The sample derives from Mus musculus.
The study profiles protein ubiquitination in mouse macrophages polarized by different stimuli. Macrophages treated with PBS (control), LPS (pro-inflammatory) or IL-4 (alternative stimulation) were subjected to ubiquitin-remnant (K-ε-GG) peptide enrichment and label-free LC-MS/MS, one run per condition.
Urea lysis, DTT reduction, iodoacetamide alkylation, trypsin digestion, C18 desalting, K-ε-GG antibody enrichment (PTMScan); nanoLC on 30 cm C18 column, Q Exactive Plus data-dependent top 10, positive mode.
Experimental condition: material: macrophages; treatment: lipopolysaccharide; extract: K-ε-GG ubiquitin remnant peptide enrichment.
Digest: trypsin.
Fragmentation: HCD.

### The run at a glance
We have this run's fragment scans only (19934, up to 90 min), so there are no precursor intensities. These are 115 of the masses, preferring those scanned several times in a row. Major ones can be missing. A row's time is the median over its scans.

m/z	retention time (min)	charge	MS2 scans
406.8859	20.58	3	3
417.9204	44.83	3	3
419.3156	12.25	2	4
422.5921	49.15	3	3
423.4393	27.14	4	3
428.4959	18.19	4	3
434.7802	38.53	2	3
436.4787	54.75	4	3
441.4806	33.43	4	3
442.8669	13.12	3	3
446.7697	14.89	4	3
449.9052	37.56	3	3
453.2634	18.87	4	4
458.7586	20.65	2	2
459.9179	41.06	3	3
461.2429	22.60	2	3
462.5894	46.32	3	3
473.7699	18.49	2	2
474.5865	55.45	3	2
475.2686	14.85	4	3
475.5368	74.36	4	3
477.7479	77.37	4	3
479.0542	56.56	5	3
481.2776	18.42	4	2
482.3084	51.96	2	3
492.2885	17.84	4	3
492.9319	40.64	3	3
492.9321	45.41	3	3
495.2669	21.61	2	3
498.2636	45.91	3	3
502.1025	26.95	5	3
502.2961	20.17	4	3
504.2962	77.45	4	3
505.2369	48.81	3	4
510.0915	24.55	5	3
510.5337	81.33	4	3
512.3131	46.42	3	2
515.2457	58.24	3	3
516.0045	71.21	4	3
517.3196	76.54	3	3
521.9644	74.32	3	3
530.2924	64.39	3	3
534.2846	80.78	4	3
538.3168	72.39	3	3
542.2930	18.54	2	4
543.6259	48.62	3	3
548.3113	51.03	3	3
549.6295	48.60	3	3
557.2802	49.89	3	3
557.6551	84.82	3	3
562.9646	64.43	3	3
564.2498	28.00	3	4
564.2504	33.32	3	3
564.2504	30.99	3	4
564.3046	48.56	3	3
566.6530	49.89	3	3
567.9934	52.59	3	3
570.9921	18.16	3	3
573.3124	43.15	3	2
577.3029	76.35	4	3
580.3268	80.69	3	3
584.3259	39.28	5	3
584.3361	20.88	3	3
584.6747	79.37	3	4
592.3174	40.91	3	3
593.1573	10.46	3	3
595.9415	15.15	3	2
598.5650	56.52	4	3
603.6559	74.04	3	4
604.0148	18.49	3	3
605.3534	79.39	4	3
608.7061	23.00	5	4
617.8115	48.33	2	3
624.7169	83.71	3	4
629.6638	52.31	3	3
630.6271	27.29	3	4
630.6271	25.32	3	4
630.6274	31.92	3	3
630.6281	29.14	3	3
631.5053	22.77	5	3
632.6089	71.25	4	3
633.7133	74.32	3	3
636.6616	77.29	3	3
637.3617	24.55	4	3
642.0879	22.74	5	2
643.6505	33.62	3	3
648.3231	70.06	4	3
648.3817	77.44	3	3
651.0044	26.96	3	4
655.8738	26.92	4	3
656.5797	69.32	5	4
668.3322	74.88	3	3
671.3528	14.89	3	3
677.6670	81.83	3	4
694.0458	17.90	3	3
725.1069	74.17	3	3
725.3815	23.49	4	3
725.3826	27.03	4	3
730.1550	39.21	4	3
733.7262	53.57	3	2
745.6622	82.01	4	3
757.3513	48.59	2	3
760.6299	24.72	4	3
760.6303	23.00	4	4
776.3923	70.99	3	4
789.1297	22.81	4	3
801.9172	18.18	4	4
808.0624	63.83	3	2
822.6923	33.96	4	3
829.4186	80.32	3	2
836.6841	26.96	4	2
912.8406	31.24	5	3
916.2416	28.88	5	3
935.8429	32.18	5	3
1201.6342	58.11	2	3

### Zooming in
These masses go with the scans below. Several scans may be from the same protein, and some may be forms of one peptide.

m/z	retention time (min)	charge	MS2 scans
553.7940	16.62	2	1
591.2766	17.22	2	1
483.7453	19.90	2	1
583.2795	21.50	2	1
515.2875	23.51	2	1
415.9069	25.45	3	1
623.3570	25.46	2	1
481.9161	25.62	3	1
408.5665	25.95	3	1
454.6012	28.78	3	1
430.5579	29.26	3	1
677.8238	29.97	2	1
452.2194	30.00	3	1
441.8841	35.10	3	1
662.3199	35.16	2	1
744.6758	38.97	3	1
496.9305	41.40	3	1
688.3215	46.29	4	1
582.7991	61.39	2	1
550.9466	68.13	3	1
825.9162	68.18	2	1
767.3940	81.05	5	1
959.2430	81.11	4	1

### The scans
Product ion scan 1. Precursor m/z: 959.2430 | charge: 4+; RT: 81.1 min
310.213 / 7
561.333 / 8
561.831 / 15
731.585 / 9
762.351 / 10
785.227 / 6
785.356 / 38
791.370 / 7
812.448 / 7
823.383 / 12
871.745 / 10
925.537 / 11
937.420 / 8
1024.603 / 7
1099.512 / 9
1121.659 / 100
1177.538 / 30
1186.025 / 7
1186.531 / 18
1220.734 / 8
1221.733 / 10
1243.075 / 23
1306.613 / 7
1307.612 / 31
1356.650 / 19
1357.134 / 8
Fragment matches:
- int PVL, 310.213
- y9^2, 561.333
- y9^2 iso1, 561.831
- y6, 812.448
- y7, 925.537
- b7, 937.420
- y8, 1024.603
- y9, 1121.659
- b20-NH3^2, 1177.538
- b20^2, 1186.025
- b20^2 iso1, 1186.531
- y10, 1220.734
- y10 iso1, 1221.733
- b22^2, 1306.613
Assignment: C[+57.0215]APQK[+114.0429]HTPPDVEREPPDQSSIQVPVLLLEYFK picked at isotope +2 (45%); alternatively C[+57.0215]APQK[+114.0429]HTPPDVEREPPDQ[+0.9840]SSIQVPVLLLEYFK picked at isotope +1 (10%)

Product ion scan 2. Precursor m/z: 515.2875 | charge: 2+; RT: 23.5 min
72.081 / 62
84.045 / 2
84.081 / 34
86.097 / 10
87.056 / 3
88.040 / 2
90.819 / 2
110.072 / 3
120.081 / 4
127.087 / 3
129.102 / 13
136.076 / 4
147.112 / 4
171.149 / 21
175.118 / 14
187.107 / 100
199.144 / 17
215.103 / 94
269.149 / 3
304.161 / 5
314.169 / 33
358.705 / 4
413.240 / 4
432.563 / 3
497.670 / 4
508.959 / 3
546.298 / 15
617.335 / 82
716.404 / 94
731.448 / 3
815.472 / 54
Fragment matches:
- Imm-V, 72.081
- Imm-E-H2O, 84.045
- a1, 88.040
- int VV-CO, 171.149
- y1, 175.118
- a2, 187.107
- int VV, 199.144
- b2, 215.103
- y2, 304.161
- b3, 314.169
- y5^2, 358.705
- b4, 413.240
- y3, 546.298
- y4, 617.335
- y5, 716.404
- y6, 815.472
Assignment: DVVVAK[+114.0429]ER (99%)

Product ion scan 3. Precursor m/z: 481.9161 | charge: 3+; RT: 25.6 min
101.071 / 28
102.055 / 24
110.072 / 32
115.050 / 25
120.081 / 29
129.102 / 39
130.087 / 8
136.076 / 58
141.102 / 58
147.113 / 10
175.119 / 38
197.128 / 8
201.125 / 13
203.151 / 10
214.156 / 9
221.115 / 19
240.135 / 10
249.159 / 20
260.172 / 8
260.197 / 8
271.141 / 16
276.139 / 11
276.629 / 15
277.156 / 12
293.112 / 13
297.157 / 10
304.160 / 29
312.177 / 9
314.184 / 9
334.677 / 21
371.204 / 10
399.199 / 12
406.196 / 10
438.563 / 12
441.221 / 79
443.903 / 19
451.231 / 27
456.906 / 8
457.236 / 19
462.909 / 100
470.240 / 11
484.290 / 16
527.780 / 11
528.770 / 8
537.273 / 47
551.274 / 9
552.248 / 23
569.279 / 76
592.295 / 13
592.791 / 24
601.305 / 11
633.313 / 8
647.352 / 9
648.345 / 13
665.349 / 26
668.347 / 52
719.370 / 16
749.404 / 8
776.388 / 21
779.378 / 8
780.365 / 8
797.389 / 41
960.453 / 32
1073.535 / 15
Fragment matches:
- Imm-Q, 101.071
- Imm-E, 102.055
- Imm-H, 110.072
- Imm-Y, 136.076
- y1, 175.119
- y3^2, 221.115
- int LY-CO, 249.159
- y4-H2O^2, 276.139
- y4-NH3^2, 276.629
- int LY, 277.156
- int YE, 293.112
- y2, 304.160
- y5^2, 334.677
- b2, 371.204
- y6^2, 399.199
- int LYE, 406.196
- y3, 441.221
- b3, 484.290
- y8^2, 537.273
- y4-H2O, 551.274
- y4-NH3, 552.248
- y4, 569.279
- y9-H2O^2, 592.295
- y9-NH3^2, 592.791
- y9^2, 601.305
- b4, 647.352
- y5, 668.347
- b5, 776.388
- y6-H2O, 779.378
- y6-NH3, 780.365
- y6, 797.389
- y7, 960.453
- y8, 1073.535
Assignment: K[+114.0429]QLYEVQHER (99%)

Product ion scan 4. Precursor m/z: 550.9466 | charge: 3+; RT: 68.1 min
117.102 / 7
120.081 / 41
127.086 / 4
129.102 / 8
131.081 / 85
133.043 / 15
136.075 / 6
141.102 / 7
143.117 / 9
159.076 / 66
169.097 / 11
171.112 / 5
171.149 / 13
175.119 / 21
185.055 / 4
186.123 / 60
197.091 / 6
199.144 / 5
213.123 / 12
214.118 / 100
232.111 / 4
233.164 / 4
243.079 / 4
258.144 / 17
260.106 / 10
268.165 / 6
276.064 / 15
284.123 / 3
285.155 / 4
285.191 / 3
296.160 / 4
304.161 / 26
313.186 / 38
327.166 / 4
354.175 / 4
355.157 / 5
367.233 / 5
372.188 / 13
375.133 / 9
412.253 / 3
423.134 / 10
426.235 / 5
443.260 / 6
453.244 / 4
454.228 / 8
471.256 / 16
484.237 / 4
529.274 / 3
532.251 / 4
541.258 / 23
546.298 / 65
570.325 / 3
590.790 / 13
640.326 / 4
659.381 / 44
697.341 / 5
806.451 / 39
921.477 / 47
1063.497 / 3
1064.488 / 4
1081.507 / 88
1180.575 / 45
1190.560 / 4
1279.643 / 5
Fragment matches:
- Imm-F, 120.081
- a2, 131.081
- Imm-C(cam), 133.043
- int AV-CO, 143.117
- b2, 159.076
- int AV, 171.112
- int VV-CO, 171.149
- y1, 175.119
- int VN-CO, 186.123
- int VV, 199.144
- int VN, 214.118
- int VC[+57.0215]-CO, 232.111
- b3, 258.144
- int VC[+57.0215], 260.106
- int C[+57.0215]D, 276.064
- int AVN, 285.155
- y2, 304.161
- int VNV, 313.186
- b4-H2O, 354.175
- b4-NH3, 355.157
- b4, 372.188
- int VC[+57.0215]D, 375.133
- int VNVV, 412.253
- int C[+57.0215]DF, 423.134
- a5, 443.260
- b5-H2O, 453.244
- b5-NH3, 454.228
- b5, 471.256
- y3-NH3, 529.274
- y7-H2O^2, 532.251
- y7^2, 541.258
- y3, 546.298
- b6, 570.325
- y8^2, 590.790
- y9^2, 640.326
- y4, 659.381
- y10^2, 697.341
- y5, 806.451
- y6, 921.477
- y7-H2O, 1063.497
- y7-NH3, 1064.488
- y7, 1081.507
- y8, 1180.575
- y9, 1279.643
Assignment: SAVNVVC[+57.0215]DFLK[+114.0429]ER (99%)

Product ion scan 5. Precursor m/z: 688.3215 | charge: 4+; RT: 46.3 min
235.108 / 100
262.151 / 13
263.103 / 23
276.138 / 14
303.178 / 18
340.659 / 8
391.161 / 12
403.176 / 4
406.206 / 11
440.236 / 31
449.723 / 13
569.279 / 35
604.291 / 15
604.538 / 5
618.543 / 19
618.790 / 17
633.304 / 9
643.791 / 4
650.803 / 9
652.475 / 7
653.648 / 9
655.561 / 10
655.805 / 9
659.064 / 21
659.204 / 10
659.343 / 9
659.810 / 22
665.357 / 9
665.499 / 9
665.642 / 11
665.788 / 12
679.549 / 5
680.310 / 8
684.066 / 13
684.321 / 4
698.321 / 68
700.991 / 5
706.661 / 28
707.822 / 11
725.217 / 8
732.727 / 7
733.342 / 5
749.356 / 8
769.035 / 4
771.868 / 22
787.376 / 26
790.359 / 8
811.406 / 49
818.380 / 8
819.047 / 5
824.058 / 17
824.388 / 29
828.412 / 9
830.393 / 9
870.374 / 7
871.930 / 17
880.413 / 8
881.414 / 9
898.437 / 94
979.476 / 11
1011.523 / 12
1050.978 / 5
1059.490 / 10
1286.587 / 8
Fragment matches:
- a2, 235.108
- b2, 263.103
- y4-H2O^2, 276.138
- y2, 303.178
- y5-H2O^2, 340.659
- b3, 391.161
- int K[+114.0429]C[+57.0215], 403.176
- y6^2, 406.206
- y3, 440.236
- y7^2, 449.723
- y4, 569.279
- b4, 633.304
- y10^2, 643.791
- b10-H2O^2, 659.810
- y5-H2O, 680.310
- precursor-NH3^4, 684.066
- precursor-NH3^4 iso1, 684.321
- y5, 698.321
- y17^3, 706.661
- y11^2, 707.822
- y12^2, 771.868
- y18^3, 787.376
- b12^2, 790.359
- y6, 811.406
- y13^2, 828.412
- b13^2, 870.374
- y14^2, 871.930
- y7-NH3, 881.414
- y7, 898.437
- y16^2, 979.476
- y8, 1011.523
- y17-NH3^2, 1050.978
- y17^2, 1059.490
- y10, 1286.587
Assignment: DFQK[+114.0429]C[+57.0215]SQSLKQDC[+57.0215]ISLEEHQR (99%)

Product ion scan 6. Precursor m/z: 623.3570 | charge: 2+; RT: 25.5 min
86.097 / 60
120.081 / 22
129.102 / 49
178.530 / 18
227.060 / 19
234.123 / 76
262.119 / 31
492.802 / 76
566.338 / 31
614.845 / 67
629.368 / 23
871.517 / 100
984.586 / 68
Fragment matches:
- Imm-L/I, 86.097
- Imm-F, 120.081
- y1-H2O, 129.102
- a2, 234.123
- b2, 262.119
- y7^2, 492.802
- y8^2, 566.338
- precursor-NH3^2, 614.845
- y5, 629.368
- y6, 871.517
- y7, 984.586
Assignment: NFLK[+114.0429]QRPTK (99%)

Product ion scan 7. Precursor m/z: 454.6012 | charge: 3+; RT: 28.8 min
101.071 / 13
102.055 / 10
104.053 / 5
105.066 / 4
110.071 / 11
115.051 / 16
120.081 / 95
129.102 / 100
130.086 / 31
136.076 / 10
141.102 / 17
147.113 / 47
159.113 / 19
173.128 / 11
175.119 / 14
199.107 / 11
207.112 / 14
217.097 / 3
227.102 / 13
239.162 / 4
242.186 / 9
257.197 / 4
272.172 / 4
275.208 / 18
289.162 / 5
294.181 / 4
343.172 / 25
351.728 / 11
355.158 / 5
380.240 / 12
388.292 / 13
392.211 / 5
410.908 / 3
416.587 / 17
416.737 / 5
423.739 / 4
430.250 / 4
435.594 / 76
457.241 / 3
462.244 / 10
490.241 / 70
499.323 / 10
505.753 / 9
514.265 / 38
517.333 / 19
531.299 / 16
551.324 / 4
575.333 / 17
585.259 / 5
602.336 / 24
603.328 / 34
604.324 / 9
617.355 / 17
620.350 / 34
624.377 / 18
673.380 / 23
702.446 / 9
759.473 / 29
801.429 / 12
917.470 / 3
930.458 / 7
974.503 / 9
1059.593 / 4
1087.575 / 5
Fragment matches:
- Imm-E, 102.055
- Imm-F, 120.081
- y1-H2O, 129.102
- y1-NH3, 130.086
- y1, 147.113
- y2-H2O, 257.197
- y2, 275.208
- b3, 343.172
- y5^2, 380.240
- y3, 388.292
- a4, 462.244
- b4, 490.241
- y4-H2O, 499.323
- y4, 517.333
- a5, 575.333
- b5, 603.328
- y5, 759.473
- b7, 974.503
Assignment: RGEFIK[+114.0429]EIKK (99%)

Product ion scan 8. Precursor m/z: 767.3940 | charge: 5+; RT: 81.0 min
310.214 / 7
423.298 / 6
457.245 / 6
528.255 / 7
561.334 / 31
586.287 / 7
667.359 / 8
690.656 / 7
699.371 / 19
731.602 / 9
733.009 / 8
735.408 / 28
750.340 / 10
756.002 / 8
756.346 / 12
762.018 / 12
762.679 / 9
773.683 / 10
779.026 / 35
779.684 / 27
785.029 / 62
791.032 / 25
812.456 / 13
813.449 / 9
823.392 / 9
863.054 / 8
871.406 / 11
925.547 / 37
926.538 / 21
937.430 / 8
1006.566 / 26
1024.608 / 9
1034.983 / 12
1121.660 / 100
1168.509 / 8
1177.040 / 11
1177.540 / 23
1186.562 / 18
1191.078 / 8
Fragment matches:
- int PVL, 310.214
- int PVLL, 423.298
- y3, 457.245
- y9^2, 561.334
- y4, 586.287
- y5, 699.371
- b18^3, 733.009
- b19^3, 762.018
- b20^3, 791.032
- y6, 812.456
- b22^3, 871.406
- y7, 925.547
- b7, 937.430
- y8, 1024.608
- b17^2, 1034.983
- y9, 1121.660
- b20-H2O^2, 1177.040
- b20-H2O^2 iso1, 1177.540
Assignment: C[+57.0215]APQK[+114.0429]HTPPDVEREPPDQSSIQVPVLLLEYFK picked at isotope +1 (90%)

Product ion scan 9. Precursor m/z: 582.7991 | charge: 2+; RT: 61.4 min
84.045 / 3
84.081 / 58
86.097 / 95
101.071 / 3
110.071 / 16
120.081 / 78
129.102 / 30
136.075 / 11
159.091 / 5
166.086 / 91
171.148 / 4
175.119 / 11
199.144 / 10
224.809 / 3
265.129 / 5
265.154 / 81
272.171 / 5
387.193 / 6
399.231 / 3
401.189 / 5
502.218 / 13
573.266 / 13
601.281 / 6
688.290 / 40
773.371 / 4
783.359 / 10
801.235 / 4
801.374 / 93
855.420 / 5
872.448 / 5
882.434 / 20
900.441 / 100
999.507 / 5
Fragment matches:
- Imm-L/I, 86.097
- Imm-F, 120.081
- y1, 166.086
- int VV-CO, 171.148
- int VV, 199.144
- y2, 265.154
- a2, 272.171
- b3, 387.193
- b7^2, 401.189
- b4, 502.218
- b5, 573.266
- b6, 688.290
- b7-H2O, 783.359
- b7, 801.374
- a8, 872.448
- b8-H2O, 882.434
- b8, 900.441
- b9, 999.507
Assignment: GK[+114.0429]SDADLVVF (99%)

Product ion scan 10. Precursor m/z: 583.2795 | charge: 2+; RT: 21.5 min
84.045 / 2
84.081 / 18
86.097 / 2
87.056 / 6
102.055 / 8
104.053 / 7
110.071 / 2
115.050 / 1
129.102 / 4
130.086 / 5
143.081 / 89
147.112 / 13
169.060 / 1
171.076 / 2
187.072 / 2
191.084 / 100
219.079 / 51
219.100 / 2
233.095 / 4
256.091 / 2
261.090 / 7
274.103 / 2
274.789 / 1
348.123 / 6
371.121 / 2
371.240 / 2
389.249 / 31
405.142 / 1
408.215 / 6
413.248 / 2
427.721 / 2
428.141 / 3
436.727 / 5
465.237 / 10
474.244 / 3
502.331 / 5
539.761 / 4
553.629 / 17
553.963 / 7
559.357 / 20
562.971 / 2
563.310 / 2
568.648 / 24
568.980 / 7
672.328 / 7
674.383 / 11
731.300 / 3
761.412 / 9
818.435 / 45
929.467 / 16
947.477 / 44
Fragment matches:
- Imm-E-H2O, 84.045
- Imm-K-NH3, 84.081
- Imm-L/I, 86.097
- Imm-E, 102.055
- Imm-M, 104.053
- y1-H2O, 129.102
- y1-NH3, 130.086
- y1, 147.112
- int EG-H2O, 169.060
- int EG, 187.072
- a2, 191.084
- b2, 219.079
- int ME-CO, 233.095
- int EGS-H2O, 256.091
- int ME, 261.090
- int EGS, 274.103
- b3, 348.123
- y2-H2O, 371.240
- y2, 389.249
- b4, 405.142
- int GIK[+114.0429], 413.248
- y8-H2O^2, 465.237
- y8^2, 474.244
- y3, 502.331
- y9^2, 539.761
- y4, 559.357
- y5, 674.383
- y6, 761.412
- y7, 818.435
- y8-H2O, 929.467
- y8, 947.477
Assignment: SMEGSDGIK[+114.0429]K (99%)

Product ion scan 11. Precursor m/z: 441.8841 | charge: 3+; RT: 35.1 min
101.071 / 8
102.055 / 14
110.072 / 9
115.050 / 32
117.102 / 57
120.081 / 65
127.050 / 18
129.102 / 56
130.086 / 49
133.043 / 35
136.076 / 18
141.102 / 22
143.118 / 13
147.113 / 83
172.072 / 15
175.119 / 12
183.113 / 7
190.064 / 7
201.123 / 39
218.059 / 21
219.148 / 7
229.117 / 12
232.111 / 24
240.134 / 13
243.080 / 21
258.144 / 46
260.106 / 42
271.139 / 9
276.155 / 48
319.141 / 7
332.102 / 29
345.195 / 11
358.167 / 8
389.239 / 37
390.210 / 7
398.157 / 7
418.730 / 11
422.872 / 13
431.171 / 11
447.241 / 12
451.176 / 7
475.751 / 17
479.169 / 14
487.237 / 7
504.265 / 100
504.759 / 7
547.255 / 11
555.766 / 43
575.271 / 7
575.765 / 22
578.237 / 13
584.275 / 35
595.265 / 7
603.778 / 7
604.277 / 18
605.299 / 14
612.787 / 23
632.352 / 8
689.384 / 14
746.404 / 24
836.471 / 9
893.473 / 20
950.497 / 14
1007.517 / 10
Fragment matches:
- Imm-E, 102.055
- Imm-F, 120.081
- y1-H2O, 129.102
- y1-NH3, 130.086
- Imm-C(cam), 133.043
- y1, 147.113
- int GN, 172.072
- int C[+57.0215]G-CO, 190.064
- int DI-CO, 201.123
- int C[+57.0215]G, 218.059
- int DI, 229.117
- a2, 232.111
- y2-H2O, 258.144
- b2, 260.106
- y2, 276.155
- int GNF, 319.141
- int C[+57.0215]GN, 332.102
- y3, 389.239
- int FK[+114.0429], 390.210
- b4, 431.171
- y6^2, 447.241
- int C[+57.0215]GNF, 479.169
- y4-NH3, 487.237
- y4, 504.265
- b5, 578.237
- y9-H2O^2, 603.778
- y9-NH3^2, 604.277
- y9^2, 612.787
- y5, 746.404
- y6, 893.473
- y7, 1007.517
Assignment: VC[+57.0215]GNFK[+114.0429]DIEK (99%)

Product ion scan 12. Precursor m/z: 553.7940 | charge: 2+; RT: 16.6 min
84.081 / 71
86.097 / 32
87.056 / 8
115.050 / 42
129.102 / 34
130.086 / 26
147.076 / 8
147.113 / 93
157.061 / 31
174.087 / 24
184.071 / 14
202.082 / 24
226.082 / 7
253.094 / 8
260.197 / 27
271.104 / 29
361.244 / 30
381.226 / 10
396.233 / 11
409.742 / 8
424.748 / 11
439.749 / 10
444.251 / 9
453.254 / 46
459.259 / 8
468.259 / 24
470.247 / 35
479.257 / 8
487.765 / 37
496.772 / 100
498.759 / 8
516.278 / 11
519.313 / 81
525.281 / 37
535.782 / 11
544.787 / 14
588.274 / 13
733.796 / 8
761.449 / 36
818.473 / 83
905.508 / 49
Fragment matches:
- Imm-K-NH3, 84.081
- Imm-L/I, 86.097
- a2, 87.056
- b2, 115.050
- y1-H2O, 129.102
- y1-NH3, 130.086
- y1, 147.113
- a3, 174.087
- b3-H2O, 184.071
- b3, 202.082
- y2, 260.197
- b4-H2O, 271.104
- y3, 361.244
- y6^2, 381.226
- y7^2, 409.742
- y8-H2O^2, 444.251
- y8^2, 453.254
- y9-H2O^2, 487.765
- y9^2, 496.772
- y10-H2O^2, 516.278
- y5, 519.313
- y10^2, 525.281
- precursor-H2O^2, 544.787
- b6, 588.274
- y6, 761.449
- y7, 818.473
- y8, 905.508
Assignment: GGSSGK[+114.0429]GTTLK (99%)

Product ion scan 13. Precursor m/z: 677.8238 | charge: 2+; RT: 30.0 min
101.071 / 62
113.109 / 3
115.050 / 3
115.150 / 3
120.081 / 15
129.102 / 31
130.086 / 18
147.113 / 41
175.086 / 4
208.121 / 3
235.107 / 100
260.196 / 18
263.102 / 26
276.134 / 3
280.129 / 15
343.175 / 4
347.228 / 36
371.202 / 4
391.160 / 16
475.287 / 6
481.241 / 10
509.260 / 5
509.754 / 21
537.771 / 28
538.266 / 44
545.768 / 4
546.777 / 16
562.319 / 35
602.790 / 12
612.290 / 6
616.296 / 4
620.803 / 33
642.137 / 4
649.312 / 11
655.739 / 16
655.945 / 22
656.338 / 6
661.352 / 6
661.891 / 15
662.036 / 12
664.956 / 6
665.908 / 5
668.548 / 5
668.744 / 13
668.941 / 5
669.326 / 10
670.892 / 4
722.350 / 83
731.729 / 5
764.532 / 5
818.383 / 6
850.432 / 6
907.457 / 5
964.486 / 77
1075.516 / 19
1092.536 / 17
Fragment matches:
- Imm-Q, 101.071
- Imm-F, 120.081
- y1-H2O, 129.102
- y1-NH3, 130.086
- y1, 147.113
- a2, 235.107
- y2, 260.196
- b2, 263.102
- int FQ, 276.134
- y3, 347.228
- int QK[+114.0429], 371.202
- b3, 391.160
- y4, 475.287
- y8-H2O^2, 537.771
- y8-NH3^2, 538.266
- y8^2, 546.777
- y5, 562.319
- y6, 722.350
- y7, 964.486
- y8-NH3, 1075.516
- y8, 1092.536
Assignment: DFQK[+114.0429]C[+57.0215]SQSLK (99%)

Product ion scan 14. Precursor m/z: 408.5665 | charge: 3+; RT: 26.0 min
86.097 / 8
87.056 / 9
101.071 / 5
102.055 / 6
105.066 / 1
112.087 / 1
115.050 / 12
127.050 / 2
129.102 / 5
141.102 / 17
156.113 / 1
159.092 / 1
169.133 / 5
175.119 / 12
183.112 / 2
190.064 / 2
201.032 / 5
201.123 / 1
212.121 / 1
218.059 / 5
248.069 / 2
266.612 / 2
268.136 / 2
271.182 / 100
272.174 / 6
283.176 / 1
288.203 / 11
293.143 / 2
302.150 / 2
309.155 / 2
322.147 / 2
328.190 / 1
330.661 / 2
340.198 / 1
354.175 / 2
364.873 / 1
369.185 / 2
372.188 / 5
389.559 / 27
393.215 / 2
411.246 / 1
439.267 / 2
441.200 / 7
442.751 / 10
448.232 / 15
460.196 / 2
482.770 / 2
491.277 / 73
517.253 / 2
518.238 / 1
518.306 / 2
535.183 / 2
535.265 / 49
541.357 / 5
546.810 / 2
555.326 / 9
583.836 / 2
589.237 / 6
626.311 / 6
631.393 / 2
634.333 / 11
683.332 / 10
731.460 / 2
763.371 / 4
Fragment matches:
- Imm-L/I, 86.097
- Imm-E, 102.055
- Imm-R-NH3, 112.087
- y1, 175.119
- y4^2, 271.182
- y2, 272.174
- b2, 340.198
- y6^2, 393.215
- y3-NH3, 411.246
- b3, 439.267
- int PVED, 441.200
- y7^2, 442.751
- y8^2, 491.277
- y4, 541.357
- b5, 683.332
Assignment: K[+114.0429]PVEDLRPR (99%)

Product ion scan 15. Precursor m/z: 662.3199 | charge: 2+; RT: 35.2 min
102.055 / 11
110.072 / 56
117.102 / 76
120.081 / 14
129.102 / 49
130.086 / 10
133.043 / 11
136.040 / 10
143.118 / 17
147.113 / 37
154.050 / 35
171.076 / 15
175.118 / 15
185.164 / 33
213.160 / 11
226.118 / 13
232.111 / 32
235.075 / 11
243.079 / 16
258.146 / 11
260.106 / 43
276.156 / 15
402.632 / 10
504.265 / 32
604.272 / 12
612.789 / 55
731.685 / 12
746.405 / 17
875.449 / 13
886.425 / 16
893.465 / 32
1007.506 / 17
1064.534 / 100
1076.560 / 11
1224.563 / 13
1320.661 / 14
Same neutral mass as scan 11, in a different charge state and at about the same time. Recurring here: that scan's b2, y1, y2, y4, y5, y6, y7 and y9^2.
Fragment matches:
- Imm-E, 102.055
- Imm-F, 120.081
- y1-H2O, 129.102
- y1-NH3, 130.086
- Imm-C(cam), 133.043
- y1, 147.113
- a2, 232.111
- y2-H2O, 258.146
- b2, 260.106
- y2, 276.156
- y4, 504.265
- y9-NH3^2, 604.272
- y9^2, 612.789
- y5, 746.405
- y6-H2O, 875.449
- y6, 893.465
- y7, 1007.506
- y8, 1064.534
- y9, 1224.563
Assignment: VC[+57.0215]GNFK[+114.0429]DIEK (99%)

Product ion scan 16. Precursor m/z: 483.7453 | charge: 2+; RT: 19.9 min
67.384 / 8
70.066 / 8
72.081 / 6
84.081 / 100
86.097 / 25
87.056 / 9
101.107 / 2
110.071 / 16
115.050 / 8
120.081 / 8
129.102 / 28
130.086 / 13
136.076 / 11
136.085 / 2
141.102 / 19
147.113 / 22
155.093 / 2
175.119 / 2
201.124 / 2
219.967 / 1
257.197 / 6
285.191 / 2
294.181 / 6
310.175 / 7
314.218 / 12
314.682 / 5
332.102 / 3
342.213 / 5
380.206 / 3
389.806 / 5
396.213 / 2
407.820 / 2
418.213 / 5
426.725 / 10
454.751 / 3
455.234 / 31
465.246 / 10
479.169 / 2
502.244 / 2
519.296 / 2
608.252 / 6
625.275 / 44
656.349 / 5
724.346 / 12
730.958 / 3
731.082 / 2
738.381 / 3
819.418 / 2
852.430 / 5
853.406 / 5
Fragment matches:
- Imm-V, 72.081
- Imm-K-NH3, 84.081
- Imm-N, 87.056
- Imm-K, 101.107
- Imm-F, 120.081
- y1-H2O, 129.102
- y1-NH3, 130.086
- y1, 147.113
- y2, 294.181
- a2, 314.218
- int C[+57.0215]GN, 332.102
- b2, 342.213
- y4, 465.246
- int C[+57.0215]GNF, 479.169
- b3, 502.244
- y5-NH3, 608.252
- y5, 625.275
- y6, 724.346
Assignment: K[+114.0429]VC[+57.0215]GNFK (99%)

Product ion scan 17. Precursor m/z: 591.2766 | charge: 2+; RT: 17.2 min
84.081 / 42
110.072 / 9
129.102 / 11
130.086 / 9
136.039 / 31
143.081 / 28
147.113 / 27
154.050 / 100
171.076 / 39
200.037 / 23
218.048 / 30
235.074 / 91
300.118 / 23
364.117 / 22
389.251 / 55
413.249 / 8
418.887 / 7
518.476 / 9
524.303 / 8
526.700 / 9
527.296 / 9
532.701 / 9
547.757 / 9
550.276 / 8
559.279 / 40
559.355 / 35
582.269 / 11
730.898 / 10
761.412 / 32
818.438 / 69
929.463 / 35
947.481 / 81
Relative to scan 10, this peptide measures about 15.99 Da heavier. Shared peaks include that scan's y1, y2, y4, y6, y7 and y8. Moved by the same mass, divided by the ion's charge: scan 10's b2 to 235.074, b3 to 364.117, y9^2 to 547.757.
Fragment matches:
- Imm-K-NH3, 84.081
- y1-H2O, 129.102
- y1-NH3, 130.086
- y1, 147.113
- b2-CH4SO, 171.076
- b2, 235.074
- b3-CH4SO, 300.118
- b3, 364.117
- y2, 389.251
- int GIK[+114.0429], 413.249
- y9^2, 547.757
- precursor-CH4SO^2, 559.279
- y4, 559.355
- precursor-H2O^2, 582.269
- y6, 761.412
- y7, 818.438
- y8-H2O, 929.463
- y8, 947.481
Assignment: SM[+15.9949]EGSDGIK[+114.0429]K (99%)

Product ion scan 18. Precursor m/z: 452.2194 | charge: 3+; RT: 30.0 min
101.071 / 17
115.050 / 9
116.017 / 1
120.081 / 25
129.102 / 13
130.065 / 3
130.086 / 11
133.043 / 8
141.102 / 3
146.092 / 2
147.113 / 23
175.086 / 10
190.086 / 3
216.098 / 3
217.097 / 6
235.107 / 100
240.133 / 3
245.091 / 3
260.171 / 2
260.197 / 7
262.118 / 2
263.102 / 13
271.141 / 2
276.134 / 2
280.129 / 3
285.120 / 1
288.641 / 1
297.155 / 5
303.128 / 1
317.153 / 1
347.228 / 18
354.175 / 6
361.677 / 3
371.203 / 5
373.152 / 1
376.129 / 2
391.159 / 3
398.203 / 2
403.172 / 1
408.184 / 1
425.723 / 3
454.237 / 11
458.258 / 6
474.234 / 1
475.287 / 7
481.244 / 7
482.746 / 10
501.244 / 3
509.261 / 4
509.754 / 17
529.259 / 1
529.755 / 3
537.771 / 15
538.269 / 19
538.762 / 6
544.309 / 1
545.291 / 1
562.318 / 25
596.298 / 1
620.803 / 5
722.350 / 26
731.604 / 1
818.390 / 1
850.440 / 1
Same neutral mass as scan 13, in a different charge state and at about the same time. Recurring here: scan 13's b2, b3, y1, y2, y3, y4, y5 and y6.
Fragment matches:
- Imm-Q, 101.071
- Imm-F, 120.081
- y1-H2O, 129.102
- y1-NH3, 130.086
- Imm-C(cam), 133.043
- y1, 147.113
- int SQ, 216.098
- a2, 235.107
- b2-H2O, 245.091
- y2, 260.197
- b2, 263.102
- int FQ, 276.134
- int SQS-H2O, 285.120
- int SQS, 303.128
- b4^2, 317.153
- y3, 347.228
- y6^2, 361.677
- int QK[+114.0429], 371.203
- b3-H2O, 373.152
- int C[+57.0215]SQ, 376.129
- b3, 391.159
- y4-NH3, 458.258
- y7-NH3^2, 474.234
- y4, 475.287
- y7^2, 482.746
- y8-H2O^2, 537.771
- y8-NH3^2, 538.269
- y5-H2O, 544.309
- y5-NH3, 545.291
- y5, 562.318
- y6, 722.350
Assignment: DFQK[+114.0429]C[+57.0215]SQSLK (99%)

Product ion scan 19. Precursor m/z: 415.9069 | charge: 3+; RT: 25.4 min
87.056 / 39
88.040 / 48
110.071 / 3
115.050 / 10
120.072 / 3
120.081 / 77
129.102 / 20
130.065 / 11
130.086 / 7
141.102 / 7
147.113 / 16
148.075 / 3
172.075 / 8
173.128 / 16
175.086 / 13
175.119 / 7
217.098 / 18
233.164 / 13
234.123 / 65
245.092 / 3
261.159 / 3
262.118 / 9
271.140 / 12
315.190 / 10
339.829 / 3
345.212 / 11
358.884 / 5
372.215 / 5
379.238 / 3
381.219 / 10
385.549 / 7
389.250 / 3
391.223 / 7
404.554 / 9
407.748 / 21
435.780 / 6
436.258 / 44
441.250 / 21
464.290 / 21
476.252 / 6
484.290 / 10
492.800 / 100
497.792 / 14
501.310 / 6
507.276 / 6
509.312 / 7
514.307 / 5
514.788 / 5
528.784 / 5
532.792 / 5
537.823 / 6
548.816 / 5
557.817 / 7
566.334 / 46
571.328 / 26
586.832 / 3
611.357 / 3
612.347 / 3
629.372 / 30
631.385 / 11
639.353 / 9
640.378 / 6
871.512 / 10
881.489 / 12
The same neutral mass as scan 6, at another charge and at about the same time. Recurring here: that scan's b2, y5, y6, y7^2 and y8^2.
Fragment matches:
- a1, 87.056
- Imm-F, 120.081
- y1-H2O, 129.102
- y1-NH3, 130.086
- y1, 147.113
- int FL-CO, 233.164
- a2, 234.123
- b2-NH3, 245.092
- int FL, 261.159
- b2, 262.118
- y5^2, 315.190
- y3, 345.212
- y6^2, 436.258
- y4-NH3, 484.290
- y7^2, 492.800
- y4, 501.310
- y8-NH3^2, 557.817
- y8^2, 566.334
- y5-H2O, 611.357
- y5-NH3, 612.347
- y5, 629.372
- y6, 871.512
Assignment: NFLK[+114.0429]QRPTK (99%)

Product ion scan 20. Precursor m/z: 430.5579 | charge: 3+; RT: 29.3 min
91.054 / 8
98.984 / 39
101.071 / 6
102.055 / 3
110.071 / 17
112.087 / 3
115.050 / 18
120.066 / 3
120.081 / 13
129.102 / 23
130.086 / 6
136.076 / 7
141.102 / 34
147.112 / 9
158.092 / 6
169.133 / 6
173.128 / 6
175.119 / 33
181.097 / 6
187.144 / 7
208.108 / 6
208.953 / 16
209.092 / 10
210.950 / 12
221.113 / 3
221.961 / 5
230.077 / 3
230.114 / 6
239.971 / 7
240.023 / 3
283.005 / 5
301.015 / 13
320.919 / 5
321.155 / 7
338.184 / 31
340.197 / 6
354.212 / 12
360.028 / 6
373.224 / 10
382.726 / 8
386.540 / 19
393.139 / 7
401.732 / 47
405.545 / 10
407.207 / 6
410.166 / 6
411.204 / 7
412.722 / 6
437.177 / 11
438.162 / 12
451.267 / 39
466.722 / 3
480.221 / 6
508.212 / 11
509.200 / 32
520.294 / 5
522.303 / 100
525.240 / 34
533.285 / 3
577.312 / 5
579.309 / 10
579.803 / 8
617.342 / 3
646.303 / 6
Fragment matches:
- a1, 101.071
- Imm-R-NH3, 112.087
- Imm-Y, 136.076
- y1-NH3, 158.092
- y1, 175.119
- b2-H2O, 208.108
- b2-NH3, 209.092
- y2-NH3, 321.155
- y2, 338.184
- y5^2, 382.726
- b7-H2O^2, 411.204
- b4-H2O, 437.177
- b4-NH3, 438.162
- y3, 451.267
- b5-H2O, 508.212
- b5-NH3, 509.200
- y4, 522.303
Assignment: QPDNAK[+114.0429]ALYR (99%)

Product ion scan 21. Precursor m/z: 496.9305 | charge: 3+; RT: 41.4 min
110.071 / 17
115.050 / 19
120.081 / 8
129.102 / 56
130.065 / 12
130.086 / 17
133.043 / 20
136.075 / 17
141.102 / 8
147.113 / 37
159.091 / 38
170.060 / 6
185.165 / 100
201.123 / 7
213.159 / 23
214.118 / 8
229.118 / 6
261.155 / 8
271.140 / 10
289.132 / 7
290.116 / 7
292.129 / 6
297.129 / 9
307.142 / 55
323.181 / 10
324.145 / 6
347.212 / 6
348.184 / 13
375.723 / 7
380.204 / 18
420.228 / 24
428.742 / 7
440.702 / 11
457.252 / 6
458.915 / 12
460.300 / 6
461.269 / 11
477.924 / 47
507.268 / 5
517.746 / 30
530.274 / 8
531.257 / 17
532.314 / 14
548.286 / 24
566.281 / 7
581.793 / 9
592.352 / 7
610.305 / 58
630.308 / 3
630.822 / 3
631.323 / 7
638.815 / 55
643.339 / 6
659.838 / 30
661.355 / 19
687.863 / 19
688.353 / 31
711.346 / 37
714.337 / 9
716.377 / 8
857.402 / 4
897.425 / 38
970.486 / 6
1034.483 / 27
Fragment matches:
- Imm-H, 110.071
- y1-H2O, 129.102
- y1-NH3, 130.086
- Imm-C(cam), 133.043
- Imm-Y, 136.075
- y1, 147.113
- Imm-W, 159.091
- a2, 185.165
- b2, 213.159
- y2-H2O, 289.132
- y2-NH3, 290.116
- int YQ, 292.129
- y2, 307.142
- int HW, 324.145
- int K[+114.0429]H, 380.204
- y3, 420.228
- y6-NH3^2, 440.702
- y7^2, 517.746
- y4-H2O, 530.274
- y4-NH3, 531.257
- y4, 548.286
- int K[+114.0429]HW, 566.281
- b4, 592.352
- y8^2, 638.815
- y9^2, 688.353
- y5, 711.346
- y6, 897.425
- y7, 1034.483
Assignment: LVK[+114.0429]HWYQLC[+57.0215]K (99%)

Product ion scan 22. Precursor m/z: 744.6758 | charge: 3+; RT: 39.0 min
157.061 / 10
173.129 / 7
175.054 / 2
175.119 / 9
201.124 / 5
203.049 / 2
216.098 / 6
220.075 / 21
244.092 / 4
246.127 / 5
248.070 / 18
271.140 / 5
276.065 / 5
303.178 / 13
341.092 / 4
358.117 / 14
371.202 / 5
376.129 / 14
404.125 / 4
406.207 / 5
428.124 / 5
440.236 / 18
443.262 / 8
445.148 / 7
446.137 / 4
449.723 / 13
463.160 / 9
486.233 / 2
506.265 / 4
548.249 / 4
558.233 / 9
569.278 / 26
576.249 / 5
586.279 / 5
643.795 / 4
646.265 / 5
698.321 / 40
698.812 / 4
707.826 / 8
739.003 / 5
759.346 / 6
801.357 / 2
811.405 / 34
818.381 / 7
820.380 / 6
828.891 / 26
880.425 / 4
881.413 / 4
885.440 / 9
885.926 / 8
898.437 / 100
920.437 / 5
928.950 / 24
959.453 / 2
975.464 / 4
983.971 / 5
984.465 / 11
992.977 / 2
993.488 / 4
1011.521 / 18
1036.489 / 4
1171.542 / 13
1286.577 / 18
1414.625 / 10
Against scan 5, the neutral mass is about 518.25 Da lighter. The peaks in common include scan 5's y6, y6^2, y7, y7^2, y8, y10, y10^2 and y11^2.
Fragment matches:
- int SL-CO, 173.129
- y1, 175.119
- int SL, 201.124
- int SQ, 216.098
- a2, 220.075
- int QD, 244.092
- b2, 248.070
- int DC[+57.0215], 276.065
- y2, 303.178
- b3-H2O, 358.117
- int K[+114.0429]Q, 371.202
- b3, 376.129
- int QDC[+57.0215], 404.125
- y6^2, 406.207
- y3, 440.236
- int SLK[+114.0429], 443.262
- b4-H2O, 445.148
- b4-NH3, 446.137
- y7^2, 449.723
- b4, 463.160
- int K[+114.0429]QD, 486.233
- y8^2, 506.265
- a5, 548.249
- b5-H2O, 558.233
- y4, 569.278
- b5, 576.249
- y9^2, 586.279
- y10^2, 643.795
- int K[+114.0429]QDC[+57.0215], 646.265
- y5, 698.321
- y11-H2O^2, 698.812
- y11^2, 707.826
- precursor-NH3^3, 739.003
- b12-NH3^2, 759.346
- b6-NH3, 801.357
- y6, 811.405
- b6, 818.381
- y12-NH3^2, 820.380
- y12^2, 828.891
- y7-H2O, 880.425
- y7-NH3, 881.413
- y13^2, 885.440
- y7, 898.437
- y14-NH3^2, 920.437
- y14^2, 928.950
- y15-H2O^2, 983.971
- y15-NH3^2, 984.465
- y15^2, 992.977
- y15^2 iso1, 993.488
- y8, 1011.521
- y16^2, 1036.489
- y9, 1171.542
- y10, 1286.577
- y11, 1414.625
Assignment: C[+57.0215]SQSLK[+114.0429]QDC[+57.0215]ISLEEHQR (99%)

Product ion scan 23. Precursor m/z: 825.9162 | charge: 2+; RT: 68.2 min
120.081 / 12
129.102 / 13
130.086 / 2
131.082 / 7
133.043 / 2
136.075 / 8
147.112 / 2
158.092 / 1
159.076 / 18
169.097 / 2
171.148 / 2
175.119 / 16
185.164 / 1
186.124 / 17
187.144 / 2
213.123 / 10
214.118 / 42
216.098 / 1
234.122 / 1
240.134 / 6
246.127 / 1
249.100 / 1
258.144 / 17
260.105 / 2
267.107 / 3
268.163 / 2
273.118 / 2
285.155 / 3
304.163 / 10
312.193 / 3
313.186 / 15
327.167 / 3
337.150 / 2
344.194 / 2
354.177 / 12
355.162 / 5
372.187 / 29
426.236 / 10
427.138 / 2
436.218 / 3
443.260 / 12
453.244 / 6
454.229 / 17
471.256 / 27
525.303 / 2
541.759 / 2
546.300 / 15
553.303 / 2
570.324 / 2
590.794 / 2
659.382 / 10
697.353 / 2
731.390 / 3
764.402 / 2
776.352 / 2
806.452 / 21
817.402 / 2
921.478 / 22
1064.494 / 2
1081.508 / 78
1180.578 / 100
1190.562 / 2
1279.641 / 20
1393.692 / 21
The same neutral mass as scan 4, in a different charge state and at about the same time. The peaks in common include scan 4's y4, y5, y6, y7, y8, y8^2, y9 and y10^2.
Fragment matches:
- Imm-F, 120.081
- a2, 131.082
- Imm-C(cam), 133.043
- y1-NH3, 158.092
- b2, 159.076
- y1, 175.119
- int VN-CO, 186.124
- int VN, 214.118
- b3-H2O, 240.134
- b3, 258.144
- int VC[+57.0215], 260.105
- int AVN, 285.155
- y2, 304.163
- int VNV, 313.186
- a4, 344.194
- b4-H2O, 354.177
- b4-NH3, 355.162
- b4, 372.187
- a5, 443.260
- b5-H2O, 453.244
- b5-NH3, 454.229
- b5, 471.256
- y3, 546.300
- b6-NH3, 553.303
- b6, 570.324
- y8^2, 590.794
- y4, 659.382
- y10^2, 697.353
- y5, 806.452
- precursor-NH3^2, 817.402
- y6, 921.478
- y7, 1081.508
- y8, 1180.578
- y9, 1279.641
- y10, 1393.692
Assignment: SAVNVVC[+57.0215]DFLK[+114.0429]ER (99%)

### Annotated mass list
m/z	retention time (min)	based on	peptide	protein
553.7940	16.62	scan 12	GGSSGK[+114.0429]GTTLK	Oas1a
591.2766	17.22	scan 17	SM[+15.9949]EGSDGIK[+114.0429]K	Dtx3l
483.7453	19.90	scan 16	K[+114.0429]VC[+57.0215]GNFK	Dtx3l
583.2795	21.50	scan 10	SMEGSDGIK[+114.0429]K	Dtx3l
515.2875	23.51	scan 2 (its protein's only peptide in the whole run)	DVVVAK[+114.0429]ER	Vps41 (rests on one peptide)
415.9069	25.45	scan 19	NFLK[+114.0429]QRPTK	Oas1a
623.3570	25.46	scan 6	NFLK[+114.0429]QRPTK	Oas1a
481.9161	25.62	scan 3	K[+114.0429]QLYEVQHER	Oas1a
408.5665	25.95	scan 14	K[+114.0429]PVEDLRPR	Dtx3l
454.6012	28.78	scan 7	RGEFIK[+114.0429]EIKK	Oas1a
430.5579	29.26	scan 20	QPDNAK[+114.0429]ALYR	Ttc9c
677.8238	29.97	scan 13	DFQK[+114.0429]C[+57.0215]SQSLK	Dtx3l
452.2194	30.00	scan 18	DFQK[+114.0429]C[+57.0215]SQSLK	Dtx3l
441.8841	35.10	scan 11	VC[+57.0215]GNFK[+114.0429]DIEK	Dtx3l
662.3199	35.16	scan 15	VC[+57.0215]GNFK[+114.0429]DIEK	Dtx3l
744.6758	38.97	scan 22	C[+57.0215]SQSLK[+114.0429]QDC[+57.0215]ISLEEHQR	Dtx3l
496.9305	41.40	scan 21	LVK[+114.0429]HWYQLC[+57.0215]K	Oas1a (or a close relative)
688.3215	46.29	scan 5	DFQK[+114.0429]C[+57.0215]SQSLKQDC[+57.0215]ISLEEHQR	Dtx3l
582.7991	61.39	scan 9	GK[+114.0429]SDADLVVF	Oas1a
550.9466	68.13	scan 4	SAVNVVC[+57.0215]DFLK[+114.0429]ER	Oas1a
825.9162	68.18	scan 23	SAVNVVC[+57.0215]DFLK[+114.0429]ER	Oas1a
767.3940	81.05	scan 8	C[+57.0215]APQK[+114.0429]HTPPDVEREPPDQSSIQVPVLLLEYFK picked at isotope +1	Dtx3l
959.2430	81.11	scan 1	C[+57.0215]APQK[+114.0429]HTPPDVEREPPDQSSIQVPVLLLEYFK picked at isotope +2 (only a guess)	Dtx3l, if the peptide is right

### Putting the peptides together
- Scans 3, 4, 6, 7, 9, 12, 19, 21 and 23: 7 peptides of 2'-5'-oligoadenylate synthase 1A (Oas1a, P11928). These scans cover residues 33-45, 62-82, 96-114, 197-205 and 212-221 of its 367 residues. 1 of the peptides could also come from a close relative.
- Scans 5, 8, 10, 11, 13, 14, 15, 16, 17, 18 and 22: 8 peptides of E3 ubiquitin-protein ligase DTX3L (Dtx3l, Q3UIR3). These scans cover residues 90-98, 177-196, 221-252 and 302-322 of its 748 residues. Scan 1 may belong here too.